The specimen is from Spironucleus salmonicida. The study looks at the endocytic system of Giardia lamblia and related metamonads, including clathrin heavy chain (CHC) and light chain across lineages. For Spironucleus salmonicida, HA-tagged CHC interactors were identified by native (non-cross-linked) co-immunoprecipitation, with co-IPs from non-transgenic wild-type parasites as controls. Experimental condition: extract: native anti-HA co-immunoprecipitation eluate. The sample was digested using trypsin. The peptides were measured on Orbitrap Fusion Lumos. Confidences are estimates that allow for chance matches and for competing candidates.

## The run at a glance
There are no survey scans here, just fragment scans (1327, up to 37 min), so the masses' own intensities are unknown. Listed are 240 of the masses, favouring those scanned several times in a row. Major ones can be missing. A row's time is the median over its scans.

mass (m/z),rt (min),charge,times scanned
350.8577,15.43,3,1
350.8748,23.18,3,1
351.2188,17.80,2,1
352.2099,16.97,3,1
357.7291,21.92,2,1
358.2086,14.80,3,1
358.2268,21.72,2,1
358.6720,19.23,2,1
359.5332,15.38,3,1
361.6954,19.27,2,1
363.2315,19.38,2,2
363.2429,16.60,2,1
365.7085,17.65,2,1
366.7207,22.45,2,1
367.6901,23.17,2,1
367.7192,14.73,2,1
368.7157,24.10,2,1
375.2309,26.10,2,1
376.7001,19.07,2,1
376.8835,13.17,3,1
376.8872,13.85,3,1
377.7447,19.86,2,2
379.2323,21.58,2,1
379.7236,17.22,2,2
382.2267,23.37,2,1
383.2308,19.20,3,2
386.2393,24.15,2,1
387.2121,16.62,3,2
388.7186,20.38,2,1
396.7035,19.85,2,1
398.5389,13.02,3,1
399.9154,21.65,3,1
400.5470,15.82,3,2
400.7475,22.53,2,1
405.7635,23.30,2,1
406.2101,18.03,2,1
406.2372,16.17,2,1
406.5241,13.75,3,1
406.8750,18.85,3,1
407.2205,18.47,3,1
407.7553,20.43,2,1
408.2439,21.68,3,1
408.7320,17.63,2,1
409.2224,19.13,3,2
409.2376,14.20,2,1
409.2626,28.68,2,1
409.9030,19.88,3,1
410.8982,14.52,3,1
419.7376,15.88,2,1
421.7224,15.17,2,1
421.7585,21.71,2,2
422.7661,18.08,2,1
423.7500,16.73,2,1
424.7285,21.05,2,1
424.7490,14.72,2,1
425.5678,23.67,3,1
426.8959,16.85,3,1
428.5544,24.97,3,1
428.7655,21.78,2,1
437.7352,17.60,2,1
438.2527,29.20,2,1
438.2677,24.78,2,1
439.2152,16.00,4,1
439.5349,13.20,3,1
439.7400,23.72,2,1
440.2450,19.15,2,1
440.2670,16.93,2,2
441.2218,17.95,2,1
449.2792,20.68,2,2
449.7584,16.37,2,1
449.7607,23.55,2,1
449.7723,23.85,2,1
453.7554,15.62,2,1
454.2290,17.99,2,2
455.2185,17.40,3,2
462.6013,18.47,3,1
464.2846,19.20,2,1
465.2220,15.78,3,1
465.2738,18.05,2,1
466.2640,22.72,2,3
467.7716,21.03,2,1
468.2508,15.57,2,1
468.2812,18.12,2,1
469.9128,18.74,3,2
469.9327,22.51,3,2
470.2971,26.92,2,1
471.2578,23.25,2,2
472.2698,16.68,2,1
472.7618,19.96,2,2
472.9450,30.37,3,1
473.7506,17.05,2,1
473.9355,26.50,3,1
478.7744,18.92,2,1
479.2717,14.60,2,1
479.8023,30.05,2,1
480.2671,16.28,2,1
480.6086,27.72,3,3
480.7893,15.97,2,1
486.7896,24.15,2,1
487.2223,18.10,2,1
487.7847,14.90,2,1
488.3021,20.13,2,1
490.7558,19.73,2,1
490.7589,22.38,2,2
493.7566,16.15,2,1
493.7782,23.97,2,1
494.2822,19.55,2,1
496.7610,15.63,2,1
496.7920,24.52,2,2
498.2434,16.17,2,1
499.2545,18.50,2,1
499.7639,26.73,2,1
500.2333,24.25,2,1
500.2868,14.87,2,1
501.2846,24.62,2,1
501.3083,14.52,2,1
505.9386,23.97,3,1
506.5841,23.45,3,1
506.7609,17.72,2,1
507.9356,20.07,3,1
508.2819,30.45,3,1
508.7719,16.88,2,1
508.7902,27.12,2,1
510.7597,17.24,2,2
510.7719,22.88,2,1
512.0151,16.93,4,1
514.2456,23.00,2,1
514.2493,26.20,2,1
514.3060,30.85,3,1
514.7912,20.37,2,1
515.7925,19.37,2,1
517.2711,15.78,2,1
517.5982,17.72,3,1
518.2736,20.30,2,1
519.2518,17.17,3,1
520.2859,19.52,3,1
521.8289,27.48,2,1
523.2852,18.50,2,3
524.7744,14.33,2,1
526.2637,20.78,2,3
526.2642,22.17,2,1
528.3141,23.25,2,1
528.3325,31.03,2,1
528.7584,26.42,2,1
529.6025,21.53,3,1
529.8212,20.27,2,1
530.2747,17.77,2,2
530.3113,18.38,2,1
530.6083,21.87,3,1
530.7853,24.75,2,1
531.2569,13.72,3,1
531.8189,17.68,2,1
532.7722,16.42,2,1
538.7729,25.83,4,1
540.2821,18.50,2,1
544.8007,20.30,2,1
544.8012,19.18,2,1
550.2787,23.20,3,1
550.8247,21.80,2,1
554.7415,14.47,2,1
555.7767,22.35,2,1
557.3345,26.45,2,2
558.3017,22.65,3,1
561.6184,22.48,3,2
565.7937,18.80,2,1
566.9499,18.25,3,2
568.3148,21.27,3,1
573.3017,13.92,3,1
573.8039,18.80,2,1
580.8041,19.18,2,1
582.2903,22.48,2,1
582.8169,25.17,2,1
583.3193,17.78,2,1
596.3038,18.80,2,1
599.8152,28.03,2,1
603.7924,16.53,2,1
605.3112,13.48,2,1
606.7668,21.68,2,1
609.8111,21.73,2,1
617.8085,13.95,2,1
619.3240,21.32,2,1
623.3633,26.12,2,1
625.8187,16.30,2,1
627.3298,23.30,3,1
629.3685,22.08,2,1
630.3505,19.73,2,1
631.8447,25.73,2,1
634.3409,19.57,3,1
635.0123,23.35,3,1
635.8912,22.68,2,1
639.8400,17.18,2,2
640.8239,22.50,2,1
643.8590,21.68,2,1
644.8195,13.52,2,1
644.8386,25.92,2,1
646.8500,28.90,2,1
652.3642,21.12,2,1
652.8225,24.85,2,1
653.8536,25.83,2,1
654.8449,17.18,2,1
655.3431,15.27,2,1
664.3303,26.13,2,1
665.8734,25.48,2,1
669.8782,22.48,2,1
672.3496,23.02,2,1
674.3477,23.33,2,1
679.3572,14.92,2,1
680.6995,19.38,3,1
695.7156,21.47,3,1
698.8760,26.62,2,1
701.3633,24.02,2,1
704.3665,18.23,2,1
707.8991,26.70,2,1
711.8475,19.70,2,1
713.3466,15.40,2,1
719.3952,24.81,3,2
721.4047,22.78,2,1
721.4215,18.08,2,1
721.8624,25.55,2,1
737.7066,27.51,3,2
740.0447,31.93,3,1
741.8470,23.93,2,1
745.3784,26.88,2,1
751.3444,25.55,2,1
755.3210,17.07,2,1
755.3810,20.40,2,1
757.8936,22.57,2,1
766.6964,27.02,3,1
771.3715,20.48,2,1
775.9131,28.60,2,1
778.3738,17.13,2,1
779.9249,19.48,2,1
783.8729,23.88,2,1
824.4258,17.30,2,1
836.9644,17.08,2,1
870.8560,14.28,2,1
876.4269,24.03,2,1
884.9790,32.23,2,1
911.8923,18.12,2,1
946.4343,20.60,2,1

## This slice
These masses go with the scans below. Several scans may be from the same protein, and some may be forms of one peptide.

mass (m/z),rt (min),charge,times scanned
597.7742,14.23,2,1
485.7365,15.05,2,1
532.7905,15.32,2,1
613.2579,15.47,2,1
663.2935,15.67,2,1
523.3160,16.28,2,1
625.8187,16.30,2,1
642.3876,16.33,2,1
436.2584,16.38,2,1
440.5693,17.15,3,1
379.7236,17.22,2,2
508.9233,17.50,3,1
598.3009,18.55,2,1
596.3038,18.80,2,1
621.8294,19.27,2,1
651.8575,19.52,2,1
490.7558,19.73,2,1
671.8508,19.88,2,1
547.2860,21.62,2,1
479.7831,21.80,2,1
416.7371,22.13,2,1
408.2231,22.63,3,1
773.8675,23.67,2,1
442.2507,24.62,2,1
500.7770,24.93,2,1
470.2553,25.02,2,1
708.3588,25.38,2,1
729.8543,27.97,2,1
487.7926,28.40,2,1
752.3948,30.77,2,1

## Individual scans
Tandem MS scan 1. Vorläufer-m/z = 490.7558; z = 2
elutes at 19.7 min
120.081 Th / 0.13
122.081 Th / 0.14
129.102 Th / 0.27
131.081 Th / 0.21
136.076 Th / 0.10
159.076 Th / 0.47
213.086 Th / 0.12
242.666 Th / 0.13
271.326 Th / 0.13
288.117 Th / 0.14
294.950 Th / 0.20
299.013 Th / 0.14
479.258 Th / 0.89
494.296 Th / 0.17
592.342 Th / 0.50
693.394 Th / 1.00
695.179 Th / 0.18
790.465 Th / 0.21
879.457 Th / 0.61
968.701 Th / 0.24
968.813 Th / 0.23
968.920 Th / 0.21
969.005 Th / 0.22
Proposed peptides:
1) TGETIGQFK [secure, 99%]
From: phosphatidylserine decarboxylase (SS50377_23405, A0A9P8S0C4)
Explained peaks: immonium F (120.081) | y1-H2O (129.102) | a2 (131.081) | b2 (159.076) | b3 (288.117) | y4 (479.258) | y5 (592.342) | y6 (693.394) | y8 (879.457)

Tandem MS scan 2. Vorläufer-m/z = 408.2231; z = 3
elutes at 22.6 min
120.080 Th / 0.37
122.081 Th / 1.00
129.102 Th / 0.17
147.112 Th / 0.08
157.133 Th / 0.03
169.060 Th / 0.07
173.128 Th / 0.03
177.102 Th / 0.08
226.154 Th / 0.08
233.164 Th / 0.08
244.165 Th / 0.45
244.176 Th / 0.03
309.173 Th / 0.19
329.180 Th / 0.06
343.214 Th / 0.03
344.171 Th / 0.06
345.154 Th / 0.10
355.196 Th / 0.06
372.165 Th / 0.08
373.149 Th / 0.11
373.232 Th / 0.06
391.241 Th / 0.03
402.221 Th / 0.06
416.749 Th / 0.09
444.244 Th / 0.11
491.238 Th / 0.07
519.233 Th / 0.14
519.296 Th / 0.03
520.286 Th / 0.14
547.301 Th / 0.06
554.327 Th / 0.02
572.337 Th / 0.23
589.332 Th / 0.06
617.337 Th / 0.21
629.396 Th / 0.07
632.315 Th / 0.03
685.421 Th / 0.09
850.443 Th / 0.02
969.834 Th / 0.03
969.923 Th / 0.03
Proposed peptides:
1) QGGFFIKAEPK as its M+1 isotope [probable, 90%]
Explained peaks: immonium F (120.080) | y1-H2O (129.102) | y1 (147.112) | b2-NH3 (169.060) | y2-H2O (226.154) | y2 (244.165) | int(KAE) (329.180) | y6^2 (343.214) | y3-H2O (355.196) | b4-H2O (372.165) | b4-NH3 (373.149) | y7^2 (416.749) | y4 (444.244) | b5-H2O (519.233) | y10^2 (547.301) | y5-H2O (554.327) | y5 (572.337) | b6-H2O (632.315) | y6 (685.421)

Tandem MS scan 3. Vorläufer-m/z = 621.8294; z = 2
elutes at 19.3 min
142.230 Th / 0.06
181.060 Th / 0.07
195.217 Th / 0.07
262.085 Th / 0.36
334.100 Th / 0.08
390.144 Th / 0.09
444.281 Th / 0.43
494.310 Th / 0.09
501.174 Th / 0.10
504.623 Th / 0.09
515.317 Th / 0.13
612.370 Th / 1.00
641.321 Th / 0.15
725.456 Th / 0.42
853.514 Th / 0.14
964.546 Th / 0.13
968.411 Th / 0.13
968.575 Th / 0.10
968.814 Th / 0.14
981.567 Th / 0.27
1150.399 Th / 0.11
Proposed peptides:
1) NM[Oxidation]QQLPAPTVK [secure, 99%]
From: Cathepsin B (SS50377_25134, A0A9P8RXM0)
Explained peaks: b2 (262.085) | b3 (390.144) | y4 (444.281) | b4-NH3 (501.174) | y5 (515.317) | y6 (612.370) | y7 (725.456) | y8 (853.514) | y9-NH3 (964.546) | y9 (981.567)

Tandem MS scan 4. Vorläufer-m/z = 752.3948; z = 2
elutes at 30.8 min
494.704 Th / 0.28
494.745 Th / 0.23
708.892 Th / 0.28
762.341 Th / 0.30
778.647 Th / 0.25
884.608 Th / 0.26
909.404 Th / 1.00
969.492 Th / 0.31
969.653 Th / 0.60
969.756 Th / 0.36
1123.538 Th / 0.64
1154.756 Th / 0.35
Proposed peptides:
1) GIPITIFGDGEQTR [uncertain, 60%]
From: UDP-glucose 4-epimerase (SS50377_17322, V6LQI4), if the peptide is right
Explained peaks: y7 (762.341) | y8 (909.404) | y10 (1123.538)

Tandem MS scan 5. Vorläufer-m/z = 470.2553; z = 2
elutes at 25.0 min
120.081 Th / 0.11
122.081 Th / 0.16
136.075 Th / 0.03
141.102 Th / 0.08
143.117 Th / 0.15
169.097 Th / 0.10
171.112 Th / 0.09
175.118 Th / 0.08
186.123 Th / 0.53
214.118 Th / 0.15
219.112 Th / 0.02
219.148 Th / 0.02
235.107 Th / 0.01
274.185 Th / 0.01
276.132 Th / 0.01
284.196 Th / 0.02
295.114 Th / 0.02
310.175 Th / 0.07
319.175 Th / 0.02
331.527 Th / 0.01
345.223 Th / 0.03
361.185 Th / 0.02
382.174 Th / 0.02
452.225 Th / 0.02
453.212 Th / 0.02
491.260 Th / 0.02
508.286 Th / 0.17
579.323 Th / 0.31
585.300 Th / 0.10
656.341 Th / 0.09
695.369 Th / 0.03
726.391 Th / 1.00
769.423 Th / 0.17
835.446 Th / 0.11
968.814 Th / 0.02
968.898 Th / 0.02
Proposed peptides:
1) NVFAYAVR [secure, 99%]
From: UDP-glucose 4-epimerase (SS50377_17322, V6LQI4)
Explained peaks: immonium F (120.081) | immonium Y (136.075) | y1 (175.118) | a2 (186.123) | b2 (214.118) | int(FA) (219.112) | int(AY) (235.107) | y2 (274.185) | y3 (345.223) | b3 (361.185) | int(FAY) (382.174) | int(FAYA) (453.212) | y4-NH3 (491.260) | y4 (508.286) | y5 (579.323) | y6 (726.391)
Looks chimeric with: AVLAGAFYK, 2+, precursor 470.27. Ions: b2 (171.112) | b3 (284.196) | y2 (310.175) | y5 (585.300) | y6 (656.341) | y7 (769.423)

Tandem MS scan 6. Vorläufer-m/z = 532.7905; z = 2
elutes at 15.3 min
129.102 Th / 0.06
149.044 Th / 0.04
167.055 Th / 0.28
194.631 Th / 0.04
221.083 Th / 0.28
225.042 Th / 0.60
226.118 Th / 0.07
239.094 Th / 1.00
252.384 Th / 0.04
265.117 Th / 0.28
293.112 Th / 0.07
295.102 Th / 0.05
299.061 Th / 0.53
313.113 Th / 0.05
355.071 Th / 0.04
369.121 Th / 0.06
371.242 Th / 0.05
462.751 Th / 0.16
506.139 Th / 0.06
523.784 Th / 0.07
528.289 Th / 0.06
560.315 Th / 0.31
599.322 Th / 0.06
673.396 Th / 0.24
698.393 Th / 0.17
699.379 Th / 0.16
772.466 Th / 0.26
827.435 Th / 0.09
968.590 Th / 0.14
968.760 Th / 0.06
Proposed peptides:
1) EYVIGNKNK [probable, 90%]
From: Uncharacterized protein (SS50377_18605, V6LBI4)
Explained peaks: y1-H2O (129.102) | a2 (265.117) | b2 (293.112) | y3-H2O (371.242) | parent-H2O^2 (523.784) | y5 (560.315) | y6 (673.396) | y7 (772.466)

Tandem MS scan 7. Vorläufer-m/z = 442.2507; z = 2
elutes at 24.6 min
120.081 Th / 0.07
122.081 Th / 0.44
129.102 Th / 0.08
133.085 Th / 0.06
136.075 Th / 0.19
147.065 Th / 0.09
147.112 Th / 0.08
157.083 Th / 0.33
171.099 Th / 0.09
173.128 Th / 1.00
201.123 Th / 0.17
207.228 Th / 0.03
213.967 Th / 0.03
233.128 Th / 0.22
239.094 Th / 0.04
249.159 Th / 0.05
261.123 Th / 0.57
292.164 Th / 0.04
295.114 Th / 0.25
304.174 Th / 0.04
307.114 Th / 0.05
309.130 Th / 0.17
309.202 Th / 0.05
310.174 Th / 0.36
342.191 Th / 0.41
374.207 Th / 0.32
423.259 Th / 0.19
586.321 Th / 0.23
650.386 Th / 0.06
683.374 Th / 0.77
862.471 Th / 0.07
Proposed peptides:
1) SLPYIYK [secure, 99%]
From: Uncharacterized protein (SS50377_14229, V6LLU0)
Explained peaks: y1-H2O (129.102) | immonium Y (136.075) | y1 (147.112) | a2 (173.128) | b2 (201.123) | int(PY-CO) (233.128) | int(PY) (261.123) | y2-H2O (292.164) | y2 (310.174) | y5^2 (342.191) | int(LPY) (374.207) | y3 (423.259) | y4 (586.321) | y5 (683.374)

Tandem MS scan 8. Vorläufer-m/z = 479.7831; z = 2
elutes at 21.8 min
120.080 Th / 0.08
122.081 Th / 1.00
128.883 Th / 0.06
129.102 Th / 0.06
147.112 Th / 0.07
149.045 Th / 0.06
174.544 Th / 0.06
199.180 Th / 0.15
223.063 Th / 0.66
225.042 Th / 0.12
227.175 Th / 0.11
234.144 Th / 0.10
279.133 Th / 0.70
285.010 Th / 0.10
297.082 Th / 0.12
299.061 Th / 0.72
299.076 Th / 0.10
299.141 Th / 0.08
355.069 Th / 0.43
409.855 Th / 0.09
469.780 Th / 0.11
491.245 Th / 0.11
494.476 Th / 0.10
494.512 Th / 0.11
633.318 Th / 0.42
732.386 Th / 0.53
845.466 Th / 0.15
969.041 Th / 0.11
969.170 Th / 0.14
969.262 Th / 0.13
Proposed peptides:
1) ILVGNIDSK [secure, 99%]
From: BBSome complex member BBS5 (SS50377_17552, V6LPV3)
Explained peaks: y1-H2O (129.102) | y1 (147.112) | a2 (199.180) | b2 (227.175) | y2 (234.144) | y6 (633.318) | y7 (732.386) | y8 (845.466)

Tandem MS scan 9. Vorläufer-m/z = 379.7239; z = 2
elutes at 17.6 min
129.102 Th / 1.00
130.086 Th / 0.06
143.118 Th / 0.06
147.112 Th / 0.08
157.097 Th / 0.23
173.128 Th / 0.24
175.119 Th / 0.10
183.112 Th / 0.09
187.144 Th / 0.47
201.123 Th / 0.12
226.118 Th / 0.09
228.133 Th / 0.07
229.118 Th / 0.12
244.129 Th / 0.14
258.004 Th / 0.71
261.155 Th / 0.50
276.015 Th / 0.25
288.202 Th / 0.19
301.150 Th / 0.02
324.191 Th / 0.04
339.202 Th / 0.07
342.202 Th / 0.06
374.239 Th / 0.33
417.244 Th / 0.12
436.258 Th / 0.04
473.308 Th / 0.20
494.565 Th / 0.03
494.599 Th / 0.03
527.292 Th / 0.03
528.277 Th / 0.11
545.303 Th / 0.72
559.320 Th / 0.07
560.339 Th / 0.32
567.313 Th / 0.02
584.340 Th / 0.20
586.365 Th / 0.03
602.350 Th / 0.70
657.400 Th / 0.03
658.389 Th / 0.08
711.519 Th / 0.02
Proposed peptides:
1) GVEVLNK [probable, 90%]
From: Uncharacterized protein (SS50377_14229, V6LLU0)
Explained peaks: a2 (129.102) | y1-NH3 (130.086) | y1 (147.112) | b2 (157.097) | int(VE-CO) (201.123) | int(LN) (228.133) | int(VE) (229.118) | y2-NH3 (244.129) | y2 (261.155) | int(EVL-H2O) (324.191) | int(EVL) (342.202) | y3 (374.239) | y4 (473.308) | y5-H2O (584.340) | y5 (602.350)

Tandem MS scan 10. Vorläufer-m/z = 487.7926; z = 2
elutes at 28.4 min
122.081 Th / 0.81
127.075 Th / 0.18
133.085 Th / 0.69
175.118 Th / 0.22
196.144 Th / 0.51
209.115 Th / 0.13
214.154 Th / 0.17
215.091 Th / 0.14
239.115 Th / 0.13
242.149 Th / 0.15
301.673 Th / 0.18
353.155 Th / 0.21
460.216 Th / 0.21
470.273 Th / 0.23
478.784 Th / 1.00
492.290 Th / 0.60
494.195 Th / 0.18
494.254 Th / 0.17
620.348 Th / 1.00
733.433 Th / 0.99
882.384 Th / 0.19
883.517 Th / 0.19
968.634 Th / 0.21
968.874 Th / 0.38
Proposed peptides:
1) QLIQGFLR [secure, 99%]
From: Uncharacterized protein (SS50377_15092, V6LKH8)
Explained peaks: y1 (175.118) | a2 (214.154) | b2 (242.149) | parent-H2O^2 (478.784) | y4 (492.290) | y5 (620.348) | y6 (733.433)

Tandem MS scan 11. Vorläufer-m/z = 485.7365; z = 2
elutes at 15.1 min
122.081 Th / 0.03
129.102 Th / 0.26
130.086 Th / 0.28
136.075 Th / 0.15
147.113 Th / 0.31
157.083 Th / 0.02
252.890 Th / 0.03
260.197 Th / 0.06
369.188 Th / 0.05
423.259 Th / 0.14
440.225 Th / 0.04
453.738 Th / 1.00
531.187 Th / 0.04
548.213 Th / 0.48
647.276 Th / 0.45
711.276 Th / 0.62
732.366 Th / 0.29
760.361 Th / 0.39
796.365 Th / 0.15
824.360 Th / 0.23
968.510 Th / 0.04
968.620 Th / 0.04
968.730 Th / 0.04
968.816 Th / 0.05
Proposed peptides:
1) RM[Oxidation]EDYIK [favoured, 75%]
From: Uncharacterized protein (SS50377_14775, V6LLW7), if the peptide is right
Explained peaks: y1-H2O (129.102) | y1-NH3 (130.086) | immonium Y (136.075) | y1 (147.113) | y2 (260.197) | b3-CH4SO (369.188) | y3 (423.259) | parent-CH4SO^2 (453.738) | b4-NH3 (531.187) | b4 (548.213) | b5-CH4SO (647.276) | b5 (711.276) | b6-CH4SO (760.361) | a6 (796.365) | b6 (824.360)

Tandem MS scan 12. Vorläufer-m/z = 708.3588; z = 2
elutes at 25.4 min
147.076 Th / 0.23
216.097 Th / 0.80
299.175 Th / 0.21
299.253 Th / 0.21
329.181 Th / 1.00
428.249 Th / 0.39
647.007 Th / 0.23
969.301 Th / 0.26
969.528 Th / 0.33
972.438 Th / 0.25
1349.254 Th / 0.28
Proposed peptides:
1) SQLVINGLSNQDQ [probable, 90%]
From: DNA-directed RNA polymerase subunit D (SS50377_14275, V6LY42)
Explained peaks: y1 (147.076) | b2 (216.097) | b3 (329.181) | b4 (428.249)

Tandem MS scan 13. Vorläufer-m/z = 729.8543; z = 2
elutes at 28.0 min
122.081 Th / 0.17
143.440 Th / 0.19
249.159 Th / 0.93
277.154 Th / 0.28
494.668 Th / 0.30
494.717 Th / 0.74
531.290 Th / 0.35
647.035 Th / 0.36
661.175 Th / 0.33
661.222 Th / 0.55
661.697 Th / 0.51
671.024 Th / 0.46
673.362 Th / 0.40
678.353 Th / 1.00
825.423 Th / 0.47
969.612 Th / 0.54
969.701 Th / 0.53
Proposed peptides:
1) YLNDQFFEVQR [probable, 90%]
From: Uncharacterized protein (SS50377_14775, V6LLW7)
Explained peaks: a2 (249.159) | b2 (277.154) | y4 (531.290) | y5 (678.353) | y6 (825.423)

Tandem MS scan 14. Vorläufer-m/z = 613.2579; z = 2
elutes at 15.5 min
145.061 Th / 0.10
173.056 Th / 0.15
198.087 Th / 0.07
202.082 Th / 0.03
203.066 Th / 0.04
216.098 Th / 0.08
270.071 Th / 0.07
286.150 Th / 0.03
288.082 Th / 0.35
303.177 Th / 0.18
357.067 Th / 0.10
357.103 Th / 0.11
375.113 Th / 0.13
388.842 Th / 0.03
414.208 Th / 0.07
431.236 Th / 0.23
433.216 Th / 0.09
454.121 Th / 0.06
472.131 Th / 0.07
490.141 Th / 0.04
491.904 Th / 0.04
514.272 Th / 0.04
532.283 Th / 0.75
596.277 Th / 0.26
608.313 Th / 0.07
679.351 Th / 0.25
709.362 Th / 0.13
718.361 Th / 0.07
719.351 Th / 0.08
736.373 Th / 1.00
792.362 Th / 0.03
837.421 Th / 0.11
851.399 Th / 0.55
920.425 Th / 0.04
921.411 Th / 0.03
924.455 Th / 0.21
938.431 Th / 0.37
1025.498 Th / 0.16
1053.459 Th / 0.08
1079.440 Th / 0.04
Proposed peptides:
1) DGDSDGFTQRQ [secure, 99%]
From: UDP-glucose 4-epimerase (SS50377_17322, V6LQI4)
Explained peaks: a2 (145.061) | b2 (173.056) | int(DS) (203.066) | b3-H2O (270.071) | y2-NH3 (286.150) | b3 (288.082) | y2 (303.177) | b4-H2O (357.103) | b4 (375.113) | y3-NH3 (414.208) | y3 (431.236) | b5-H2O (472.131) | b5 (490.141) | y4-H2O (514.272) | y4 (532.283) | y5 (679.351) | y6-H2O (718.361) | y6-NH3 (719.351) | y6 (736.373) | y7 (851.399) | y8-H2O (920.425) | y8-NH3 (921.411) | y8 (938.431) | y9 (1053.459) | b10 (1079.440)

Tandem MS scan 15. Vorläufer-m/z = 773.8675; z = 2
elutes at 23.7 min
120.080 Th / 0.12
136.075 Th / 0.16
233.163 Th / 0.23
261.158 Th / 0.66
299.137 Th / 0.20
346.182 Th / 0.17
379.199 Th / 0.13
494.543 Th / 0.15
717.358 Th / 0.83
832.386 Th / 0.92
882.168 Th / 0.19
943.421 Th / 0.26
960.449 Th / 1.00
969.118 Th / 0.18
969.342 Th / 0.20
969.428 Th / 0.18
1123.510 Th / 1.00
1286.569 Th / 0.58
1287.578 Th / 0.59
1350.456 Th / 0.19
Proposed peptides:
1) FLYYQDANSVNGR [secure, 99%]
From: Kinase, CMGC CDK (SS50377_15662, V6LJW2)
Explained peaks: immonium F (120.080) | immonium Y (136.075) | a2 (233.163) | b2 (261.158) | y3 (346.182) | y7 (717.358) | y8 (832.386) | y9-NH3 (943.421) | y9 (960.449) | y10 (1123.510) | y11 (1286.569) | y11 isotope (1287.578)

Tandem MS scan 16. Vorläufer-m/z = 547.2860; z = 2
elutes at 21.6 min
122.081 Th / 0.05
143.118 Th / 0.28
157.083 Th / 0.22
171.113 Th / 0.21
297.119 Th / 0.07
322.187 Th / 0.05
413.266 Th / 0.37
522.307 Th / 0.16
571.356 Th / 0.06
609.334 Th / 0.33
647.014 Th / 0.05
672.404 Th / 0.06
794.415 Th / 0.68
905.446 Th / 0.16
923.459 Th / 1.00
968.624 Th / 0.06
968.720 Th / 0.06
Proposed peptides:
1) AVEGQSSIFR [secure, 99%]
From: Actin (SS50377_10488, V6LXB2)
Explained peaks: a2 (143.118) | b2 (171.113) | y2 (322.187) | y4 (522.307) | y5 (609.334) | y7 (794.415) | y8-H2O (905.446) | y8 (923.459)

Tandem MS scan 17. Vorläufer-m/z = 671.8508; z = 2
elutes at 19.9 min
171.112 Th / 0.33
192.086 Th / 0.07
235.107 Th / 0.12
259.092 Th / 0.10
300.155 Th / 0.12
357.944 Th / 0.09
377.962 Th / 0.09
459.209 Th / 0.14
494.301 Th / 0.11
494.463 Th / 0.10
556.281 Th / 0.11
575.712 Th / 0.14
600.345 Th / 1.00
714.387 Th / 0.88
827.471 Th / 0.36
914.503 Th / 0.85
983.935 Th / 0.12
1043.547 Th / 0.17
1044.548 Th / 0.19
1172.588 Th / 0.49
Proposed peptides:
1) VAEESINPQLSR [secure, 99%]
From: Uncharacterized protein (SS50377_16268, V6LJR6)
Explained peaks: b2 (171.112) | int(EE) (259.092) | b3 (300.155) | int(EESI) (459.209) | y5 (600.345) | y6 (714.387) | y7 (827.471) | y8 (914.503) | y9 (1043.547) | y9 isotope (1044.548) | y10 (1172.588)

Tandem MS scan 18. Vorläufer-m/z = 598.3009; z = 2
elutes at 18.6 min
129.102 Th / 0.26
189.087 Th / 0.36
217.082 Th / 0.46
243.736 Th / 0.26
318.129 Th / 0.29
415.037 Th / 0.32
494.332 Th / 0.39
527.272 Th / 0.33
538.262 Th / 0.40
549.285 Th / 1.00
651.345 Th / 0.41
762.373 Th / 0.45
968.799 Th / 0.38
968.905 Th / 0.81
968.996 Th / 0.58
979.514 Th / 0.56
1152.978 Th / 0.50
Proposed peptides:
1) SETVQLYNNK [probable, 90%]
From: Uncharacterized protein (SS50377_10936, V6LW96)
Explained peaks: y1-H2O (129.102) | a2 (189.087) | b2 (217.082) | b3 (318.129) | y4 (538.262) | y5 (651.345) | y6-NH3 (762.373) | y8 (979.514)

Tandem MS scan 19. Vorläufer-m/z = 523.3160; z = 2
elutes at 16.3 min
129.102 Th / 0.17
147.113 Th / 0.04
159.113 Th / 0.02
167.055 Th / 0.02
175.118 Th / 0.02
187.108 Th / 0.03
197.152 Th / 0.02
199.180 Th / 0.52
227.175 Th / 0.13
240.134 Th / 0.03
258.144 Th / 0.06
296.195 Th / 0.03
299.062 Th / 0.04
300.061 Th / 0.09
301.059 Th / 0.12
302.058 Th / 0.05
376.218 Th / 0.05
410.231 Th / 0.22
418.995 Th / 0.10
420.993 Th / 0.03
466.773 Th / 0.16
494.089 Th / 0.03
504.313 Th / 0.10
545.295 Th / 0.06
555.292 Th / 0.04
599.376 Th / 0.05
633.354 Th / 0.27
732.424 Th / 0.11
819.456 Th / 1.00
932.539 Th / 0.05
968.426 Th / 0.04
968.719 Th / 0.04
Proposed peptides:
1) LLSVEKTQK [secure, 99%]
From: Uncharacterized protein (SS50377_14775, V6LLW7)
Explained peaks: y1-H2O (129.102) | y1 (147.113) | int(SV-CO) (159.113) | int(SV) (187.108) | a2 (199.180) | b2 (227.175) | y2-NH3 (258.144) | b3-H2O (296.195) | y3 (376.218) | y7^2 (410.231) | y8^2 (466.773) | y4 (504.313) | y5 (633.354) | y6 (732.424) | y7 (819.456) | y8 (932.539)

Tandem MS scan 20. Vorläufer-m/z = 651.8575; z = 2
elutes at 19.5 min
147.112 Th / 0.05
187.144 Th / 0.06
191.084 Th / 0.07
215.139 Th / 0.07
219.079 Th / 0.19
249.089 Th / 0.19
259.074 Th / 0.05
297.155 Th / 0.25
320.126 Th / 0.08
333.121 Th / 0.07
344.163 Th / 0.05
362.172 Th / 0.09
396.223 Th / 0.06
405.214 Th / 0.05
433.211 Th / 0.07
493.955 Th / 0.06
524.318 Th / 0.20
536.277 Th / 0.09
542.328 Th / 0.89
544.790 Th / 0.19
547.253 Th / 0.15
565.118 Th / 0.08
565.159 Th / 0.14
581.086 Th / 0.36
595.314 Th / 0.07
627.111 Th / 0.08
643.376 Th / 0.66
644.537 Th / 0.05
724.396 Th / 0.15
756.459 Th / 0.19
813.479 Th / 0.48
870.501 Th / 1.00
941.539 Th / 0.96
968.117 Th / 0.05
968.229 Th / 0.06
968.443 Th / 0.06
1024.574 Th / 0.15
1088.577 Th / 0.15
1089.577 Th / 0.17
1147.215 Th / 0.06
Proposed peptides:
1) ITM[Oxidation]AGGITPAQVK [secure, 99%]
From: Uncharacterized protein (SS50377_10936, V6LW96)
Explained peaks: y1 (147.112) | a2 (187.144) | int(M[Oxidation]A-CO) (191.084) | b2 (215.139) | int(M[Oxidation]A) (219.079) | int(TM[Oxidation]) (249.089) | int(PAQ) (297.155) | int(TM[Oxidation]A) (320.126) | int(M[Oxidation]AGG) (333.121) | b3-H2O (344.163) | b3 (362.172) | int(PAQV) (396.223) | a4 (405.214) | b4 (433.211) | y11-NH3^2 (536.277) | y5 (542.328) | y11^2 (544.790) | b6 (547.253) | y12^2 (595.314) | y6 (643.376) | y7 (756.459) | y8 (813.479) | y9 (870.501) | y10 (941.539) | y11-CH4SO (1024.574) | y11 (1088.577) | y11 isotope (1089.577)

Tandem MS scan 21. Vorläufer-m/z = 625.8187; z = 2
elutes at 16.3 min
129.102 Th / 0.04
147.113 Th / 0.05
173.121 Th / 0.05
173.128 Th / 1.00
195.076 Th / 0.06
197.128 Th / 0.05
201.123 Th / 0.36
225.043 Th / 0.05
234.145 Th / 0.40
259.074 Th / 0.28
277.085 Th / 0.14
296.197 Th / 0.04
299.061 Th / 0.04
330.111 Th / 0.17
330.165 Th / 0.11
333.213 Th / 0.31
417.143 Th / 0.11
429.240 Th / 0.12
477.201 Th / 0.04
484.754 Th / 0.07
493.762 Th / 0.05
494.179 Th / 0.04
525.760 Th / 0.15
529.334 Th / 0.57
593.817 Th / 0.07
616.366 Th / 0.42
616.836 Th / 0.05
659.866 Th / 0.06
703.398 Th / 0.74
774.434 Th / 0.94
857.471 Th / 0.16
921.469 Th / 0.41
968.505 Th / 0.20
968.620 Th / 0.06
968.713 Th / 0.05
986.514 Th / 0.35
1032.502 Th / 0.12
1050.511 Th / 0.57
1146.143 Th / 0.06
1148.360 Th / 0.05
Proposed peptides:
1) TVEM[Oxidation]ASSPVVSK [secure, 99%]
From: Uncharacterized protein (SS50377_10936, V6LW96)
Explained peaks: y1-H2O (129.102) | y1 (147.113) | a2 (173.128) | int(PV) (197.128) | b2 (201.123) | y2 (234.145) | int(EM[Oxidation]-H2O) (259.074) | int(EM[Oxidation]) (277.085) | int(PVV) (296.197) | b3 (330.165) | y3 (333.213) | b4 (477.201) | y10-CH4SO^2 (493.762) | y10^2 (525.760) | y5 (529.334) | parent-CH4SO^2 (593.817) | y6 (616.366) | y7 (703.398) | y8 (774.434) | y9-CH4SO (857.471) | y9 (921.469) | y10-CH4SO (986.514) | y10-H2O (1032.502) | y10 (1050.511)

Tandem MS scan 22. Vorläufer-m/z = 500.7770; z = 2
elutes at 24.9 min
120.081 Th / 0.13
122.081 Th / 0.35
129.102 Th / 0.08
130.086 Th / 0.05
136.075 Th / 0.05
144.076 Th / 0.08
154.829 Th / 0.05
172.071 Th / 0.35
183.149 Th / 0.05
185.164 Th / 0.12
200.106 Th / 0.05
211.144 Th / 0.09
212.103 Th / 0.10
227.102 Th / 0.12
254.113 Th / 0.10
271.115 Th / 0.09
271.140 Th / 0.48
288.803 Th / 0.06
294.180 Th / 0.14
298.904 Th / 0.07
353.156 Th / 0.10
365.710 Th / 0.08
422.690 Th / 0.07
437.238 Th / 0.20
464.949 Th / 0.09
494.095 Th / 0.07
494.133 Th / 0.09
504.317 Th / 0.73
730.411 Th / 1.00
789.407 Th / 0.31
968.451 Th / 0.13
Proposed peptides:
1) NGVPEPIFK [secure, 98%]
From: Uncharacterized protein (SS50377_10920, V6M626)
Explained peaks: immonium F (120.081) | y1-H2O (129.102) | y1-NH3 (130.086) | a2 (144.076) | b2 (172.071) | int(PI-CO) (183.149) | int(PI) (211.144) | int(PE) (227.102) | b3-NH3 (254.113) | b3 (271.140) | y2 (294.180) | y6^2 (365.710) | int(PEPI) (437.238) | y4 (504.317) | y6 (730.411)

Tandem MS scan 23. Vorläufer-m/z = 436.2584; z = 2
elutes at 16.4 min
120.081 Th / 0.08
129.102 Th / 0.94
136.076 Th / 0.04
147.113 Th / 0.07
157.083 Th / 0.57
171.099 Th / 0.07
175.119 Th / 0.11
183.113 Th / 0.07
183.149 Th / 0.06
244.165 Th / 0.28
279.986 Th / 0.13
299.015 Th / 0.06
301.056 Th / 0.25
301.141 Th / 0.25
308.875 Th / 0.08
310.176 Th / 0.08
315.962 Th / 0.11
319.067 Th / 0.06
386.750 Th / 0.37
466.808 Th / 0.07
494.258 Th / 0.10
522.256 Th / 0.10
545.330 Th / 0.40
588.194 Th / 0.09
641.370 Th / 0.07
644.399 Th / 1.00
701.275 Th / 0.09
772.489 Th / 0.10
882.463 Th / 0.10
Proposed peptides: no confident match

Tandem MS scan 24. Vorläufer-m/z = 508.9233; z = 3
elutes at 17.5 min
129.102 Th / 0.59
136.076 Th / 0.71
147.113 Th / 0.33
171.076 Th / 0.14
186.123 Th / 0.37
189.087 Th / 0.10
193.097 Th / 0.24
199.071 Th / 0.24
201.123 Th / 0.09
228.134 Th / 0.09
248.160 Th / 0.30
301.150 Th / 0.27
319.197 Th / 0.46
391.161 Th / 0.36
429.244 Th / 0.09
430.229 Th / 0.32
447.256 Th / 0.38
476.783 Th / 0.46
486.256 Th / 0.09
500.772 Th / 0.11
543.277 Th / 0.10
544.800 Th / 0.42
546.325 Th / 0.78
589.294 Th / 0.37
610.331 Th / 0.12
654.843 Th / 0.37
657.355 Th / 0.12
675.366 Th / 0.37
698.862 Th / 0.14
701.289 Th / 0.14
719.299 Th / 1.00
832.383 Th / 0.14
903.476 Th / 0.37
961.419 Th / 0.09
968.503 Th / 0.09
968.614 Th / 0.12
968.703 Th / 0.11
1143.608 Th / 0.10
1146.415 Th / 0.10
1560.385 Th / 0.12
Proposed peptides:
1) ESGYGKDIEVQATK [secure, 99%]
From: Uncharacterized protein (SS50377_10936, V6LW96)
Explained peaks: y1-H2O (129.102) | immonium Y (136.076) | y1 (147.113) | int(GK) (186.123) | a2 (189.087) | b2-H2O (199.071) | int(VQ) (228.134) | y2 (248.160) | int(GKD) (301.150) | y3 (319.197) | y4-H2O (429.244) | y4-NH3 (430.229) | y4 (447.256) | int(KDIE) (486.256) | y10^2 (544.800) | y5 (546.325) | y12^2 (654.843) | y6-H2O (657.355) | y6 (675.366) | b7-H2O (719.299) | b8-H2O (832.383) | y8 (903.476) | b9-H2O (961.419)

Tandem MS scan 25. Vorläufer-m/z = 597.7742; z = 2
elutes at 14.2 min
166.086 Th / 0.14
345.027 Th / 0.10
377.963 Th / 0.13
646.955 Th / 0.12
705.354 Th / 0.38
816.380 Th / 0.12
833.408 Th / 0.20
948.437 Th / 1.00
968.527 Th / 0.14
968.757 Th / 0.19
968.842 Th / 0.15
Proposed peptides:
1) VM[Oxidation]DQSINESR [probable, 90%]
From: Uncharacterized protein (SS50377_14074, V6LZ23)
Explained peaks: y6 (705.354) | y7-NH3 (816.380) | y7 (833.408) | y8 (948.437)

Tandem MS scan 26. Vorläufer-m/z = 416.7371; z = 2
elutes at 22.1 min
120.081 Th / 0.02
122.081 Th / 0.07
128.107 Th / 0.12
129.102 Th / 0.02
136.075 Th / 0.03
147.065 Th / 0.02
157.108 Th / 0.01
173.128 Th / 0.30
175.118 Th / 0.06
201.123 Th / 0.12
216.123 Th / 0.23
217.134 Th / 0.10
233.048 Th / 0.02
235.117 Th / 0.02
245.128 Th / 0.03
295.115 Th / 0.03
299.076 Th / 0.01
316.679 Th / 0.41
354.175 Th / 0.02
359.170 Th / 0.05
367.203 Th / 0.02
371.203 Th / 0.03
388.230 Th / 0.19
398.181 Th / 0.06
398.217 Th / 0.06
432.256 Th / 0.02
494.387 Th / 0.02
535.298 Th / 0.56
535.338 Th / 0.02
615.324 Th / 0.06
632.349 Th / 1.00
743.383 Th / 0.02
Proposed peptides:
1) VTPFNVR [probable, 95%]
From: Molybdopterin biosynthesis MoeB protein (SS50377_17252, V6LEY5)
Explained peaks: immonium F (120.081) | y1-H2O (157.108) | a2 (173.128) | y1 (175.118) | b2 (201.123) | int(PF-CO) (217.134) | int(PF) (245.128) | y5^2 (316.679) | int(PFN) (359.170) | y6^2 (367.203) | y3-NH3 (371.203) | y3 (388.230) | y4 (535.298) | y5-NH3 (615.324) | y5 (632.349)

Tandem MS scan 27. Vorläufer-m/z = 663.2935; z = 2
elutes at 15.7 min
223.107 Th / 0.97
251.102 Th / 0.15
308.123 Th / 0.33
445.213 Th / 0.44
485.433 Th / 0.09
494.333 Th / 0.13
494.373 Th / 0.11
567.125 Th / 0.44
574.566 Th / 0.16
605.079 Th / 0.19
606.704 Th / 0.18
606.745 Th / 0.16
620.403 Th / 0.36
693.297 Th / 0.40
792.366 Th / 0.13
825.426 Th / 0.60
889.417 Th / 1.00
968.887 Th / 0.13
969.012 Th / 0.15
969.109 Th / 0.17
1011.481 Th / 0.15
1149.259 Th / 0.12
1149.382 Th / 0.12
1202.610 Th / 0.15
Proposed peptides:
1) SYGEPVQEM[Oxidation]NR [secure, 99%]
From: Uncharacterized protein (SS50377_14074, V6LZ23)
Explained peaks: a2 (223.107) | b2 (251.102) | b3 (308.123) | y7^2 (445.213) | y5 (693.297) | y6 (792.366) | y7-CH4SO (825.426) | y7 (889.417) | y9-CH4SO (1011.481)

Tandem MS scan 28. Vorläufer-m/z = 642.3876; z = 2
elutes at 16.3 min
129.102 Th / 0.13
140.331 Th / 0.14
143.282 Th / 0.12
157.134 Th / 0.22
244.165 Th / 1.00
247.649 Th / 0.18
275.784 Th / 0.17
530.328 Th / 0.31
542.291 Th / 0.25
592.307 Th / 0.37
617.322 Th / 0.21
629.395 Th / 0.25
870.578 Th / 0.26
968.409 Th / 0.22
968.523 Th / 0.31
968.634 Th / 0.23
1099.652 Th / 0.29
Proposed peptides:
1) ALNDKLVASKPK [secure, 99%]
From: Uncharacterized protein (SS50377_10936, V6LW96)
Explained peaks: y1-H2O (129.102) | a2 (157.134) | y2 (244.165) | y5 (530.328) | b5 (542.291) | y6 (629.395) | y8 (870.578) | y10 (1099.652)

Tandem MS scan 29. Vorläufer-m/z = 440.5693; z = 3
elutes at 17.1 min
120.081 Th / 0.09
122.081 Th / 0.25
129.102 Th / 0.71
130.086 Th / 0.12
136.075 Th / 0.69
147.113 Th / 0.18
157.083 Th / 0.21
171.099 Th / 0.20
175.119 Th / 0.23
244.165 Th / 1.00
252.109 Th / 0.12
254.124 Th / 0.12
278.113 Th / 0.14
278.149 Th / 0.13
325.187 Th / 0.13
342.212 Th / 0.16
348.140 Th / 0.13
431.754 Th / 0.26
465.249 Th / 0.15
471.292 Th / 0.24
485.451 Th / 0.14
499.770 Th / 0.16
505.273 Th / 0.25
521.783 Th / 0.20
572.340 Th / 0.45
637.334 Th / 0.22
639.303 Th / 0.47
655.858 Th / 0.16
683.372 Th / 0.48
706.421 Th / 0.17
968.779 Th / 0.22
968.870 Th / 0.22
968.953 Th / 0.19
Proposed peptides:
1) KVNYDQTNLPK [secure, 99%]
From: Small ribosomal subunit protein uS11 (SS50377_13001, V6LTE5)
Explained peaks: y1-H2O (129.102) | y1-NH3 (130.086) | immonium Y (136.075) | y1 (147.113) | y2 (244.165) | int(NY) (278.113) | b3-NH3 (325.187) | b3 (342.212) | y4 (471.292) | b4 (505.273) | y5 (572.340) | y6-NH3 (683.372)

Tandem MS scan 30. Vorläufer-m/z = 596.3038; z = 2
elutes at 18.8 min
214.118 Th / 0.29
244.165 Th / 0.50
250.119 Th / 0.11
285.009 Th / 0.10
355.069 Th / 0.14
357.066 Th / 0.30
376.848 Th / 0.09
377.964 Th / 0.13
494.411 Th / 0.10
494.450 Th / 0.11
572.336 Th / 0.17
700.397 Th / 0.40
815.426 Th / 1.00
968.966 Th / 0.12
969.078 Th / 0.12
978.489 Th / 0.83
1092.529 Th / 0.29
Against scan 29, this peptide measures about 128.09 Da lighter. The peaks in common include that scan's y2 and y5. Shifted by that mass: scan 29's b3 to 214.118 (b2 here).
Proposed peptides:
1) VNYDQTNLPK [secure, 99%]
From: Small ribosomal subunit protein uS11 (SS50377_13001, V6LTE5)
Explained peaks: b2 (214.118) | y2 (244.165) | y5 (572.336) | y6 (700.397) | y7 (815.426) | y8 (978.489) | y9 (1092.529)

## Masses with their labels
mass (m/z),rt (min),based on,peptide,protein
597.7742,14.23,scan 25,VM[Oxidation]DQSINESR,Uncharacterized protein (V6LZ23)
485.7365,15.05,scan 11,RM[Oxidation]EDYIK (uncertain),"Uncharacterized protein (V6LLW7), if the peptide is right"
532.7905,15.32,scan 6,EYVIGNKNK,Uncharacterized protein (V6LBI4)
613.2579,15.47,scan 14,DGDSDGFTQRQ,UDP-glucose 4-epimerase (V6LQI4)
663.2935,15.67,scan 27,SYGEPVQEM[Oxidation]NR,Uncharacterized protein (V6LZ23)
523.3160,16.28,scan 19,LLSVEKTQK,Uncharacterized protein (V6LLW7)
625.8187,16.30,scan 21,TVEM[Oxidation]ASSPVVSK,Uncharacterized protein (V6LW96)
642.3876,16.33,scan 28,ALNDKLVASKPK,Uncharacterized protein (V6LW96)
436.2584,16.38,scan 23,not assigned,-
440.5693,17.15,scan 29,KVNYDQTNLPK,Small ribosomal subunit protein uS11 (V6LTE5)
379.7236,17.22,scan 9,GVEVLNK,Uncharacterized protein (V6LLU0)
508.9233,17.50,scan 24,ESGYGKDIEVQATK,Uncharacterized protein (V6LW96)
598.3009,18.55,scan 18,SETVQLYNNK,Uncharacterized protein (V6LW96)
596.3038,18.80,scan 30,VNYDQTNLPK,Small ribosomal subunit protein uS11 (V6LTE5)
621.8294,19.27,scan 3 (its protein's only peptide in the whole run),NM[Oxidation]QQLPAPTVK,Cathepsin B (A0A9P8RXM0) (rests on one peptide)
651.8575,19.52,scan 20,ITM[Oxidation]AGGITPAQVK,Uncharacterized protein (V6LW96)
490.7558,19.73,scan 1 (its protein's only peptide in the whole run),TGETIGQFK,phosphatidylserine decarboxylase (A0A9P8S0C4) (rests on one peptide)
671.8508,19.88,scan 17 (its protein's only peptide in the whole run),VAEESINPQLSR,Uncharacterized protein (V6LJR6) (rests on one peptide)
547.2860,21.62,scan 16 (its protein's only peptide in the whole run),AVEGQSSIFR,Actin (V6LXB2) (rests on one peptide)
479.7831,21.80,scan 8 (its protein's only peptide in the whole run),ILVGNIDSK,BBSome complex member BBS5 (V6LPV3) (rests on one peptide)
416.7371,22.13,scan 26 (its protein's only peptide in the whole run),VTPFNVR,Molybdopterin biosynthesis MoeB protein (V6LEY5) (rests on one peptide)
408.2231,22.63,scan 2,QGGFFIKAEPK as its M+1 isotope,-
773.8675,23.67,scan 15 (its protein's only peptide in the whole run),FLYYQDANSVNGR,"Kinase, CMGC CDK (V6LJW2) (rests on one peptide)"
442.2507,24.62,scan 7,SLPYIYK,Uncharacterized protein (V6LLU0)
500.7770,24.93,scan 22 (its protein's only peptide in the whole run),NGVPEPIFK,Uncharacterized protein (V6M626) (rests on one peptide)
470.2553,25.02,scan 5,NVFAYAVR,UDP-glucose 4-epimerase (V6LQI4)
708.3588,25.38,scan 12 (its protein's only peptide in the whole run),SQLVINGLSNQDQ,DNA-directed RNA polymerase subunit D (V6LY42) (rests on one peptide)
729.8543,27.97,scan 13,YLNDQFFEVQR,Uncharacterized protein (V6LLW7)
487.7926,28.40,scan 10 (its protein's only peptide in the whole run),QLIQGFLR,Uncharacterized protein (V6LKH8) (rests on one peptide)
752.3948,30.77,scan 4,GIPITIFGDGEQTR (uncertain),"UDP-glucose 4-epimerase (V6LQI4), if the peptide is right"

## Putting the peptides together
- Scans 5 and 14: 2 peptides of UDP-glucose 4-epimerase (SS50377_17322, V6LQI4). These scans cover residues 94-101 and 296-306 of its 306 residues. Scan 4 may belong here too.
- Scans 7 and 9: 2 peptides of Uncharacterized protein (SS50377_14229, V6LLU0). These scans cover residues 93-99 and 141-147 of its 340 residues.
- Scans 13 and 19: 2 peptides of Uncharacterized protein (SS50377_14775, V6LLW7). These scans cover residues 189-208 of its 276 residues. Scan 11 may belong here too.
- Scans 18, 20, 21, 24 and 28: 5 peptides of Uncharacterized protein (SS50377_10936, V6LW96). These scans cover residues 67-76, 159-171, 180-191, 204-217 and 234-245 of its 271 residues.
- Scans 25 and 27: 2 peptides of Uncharacterized protein (SS50377_14074, V6LZ23). These scans cover residues 186-196 and 274-283 of its 289 residues.
- Scans 29 and 30: 2 peptides of Small ribosomal subunit protein uS11 (SS50377_13001, V6LTE5). These scans cover residues 3-13 of its 144 residues.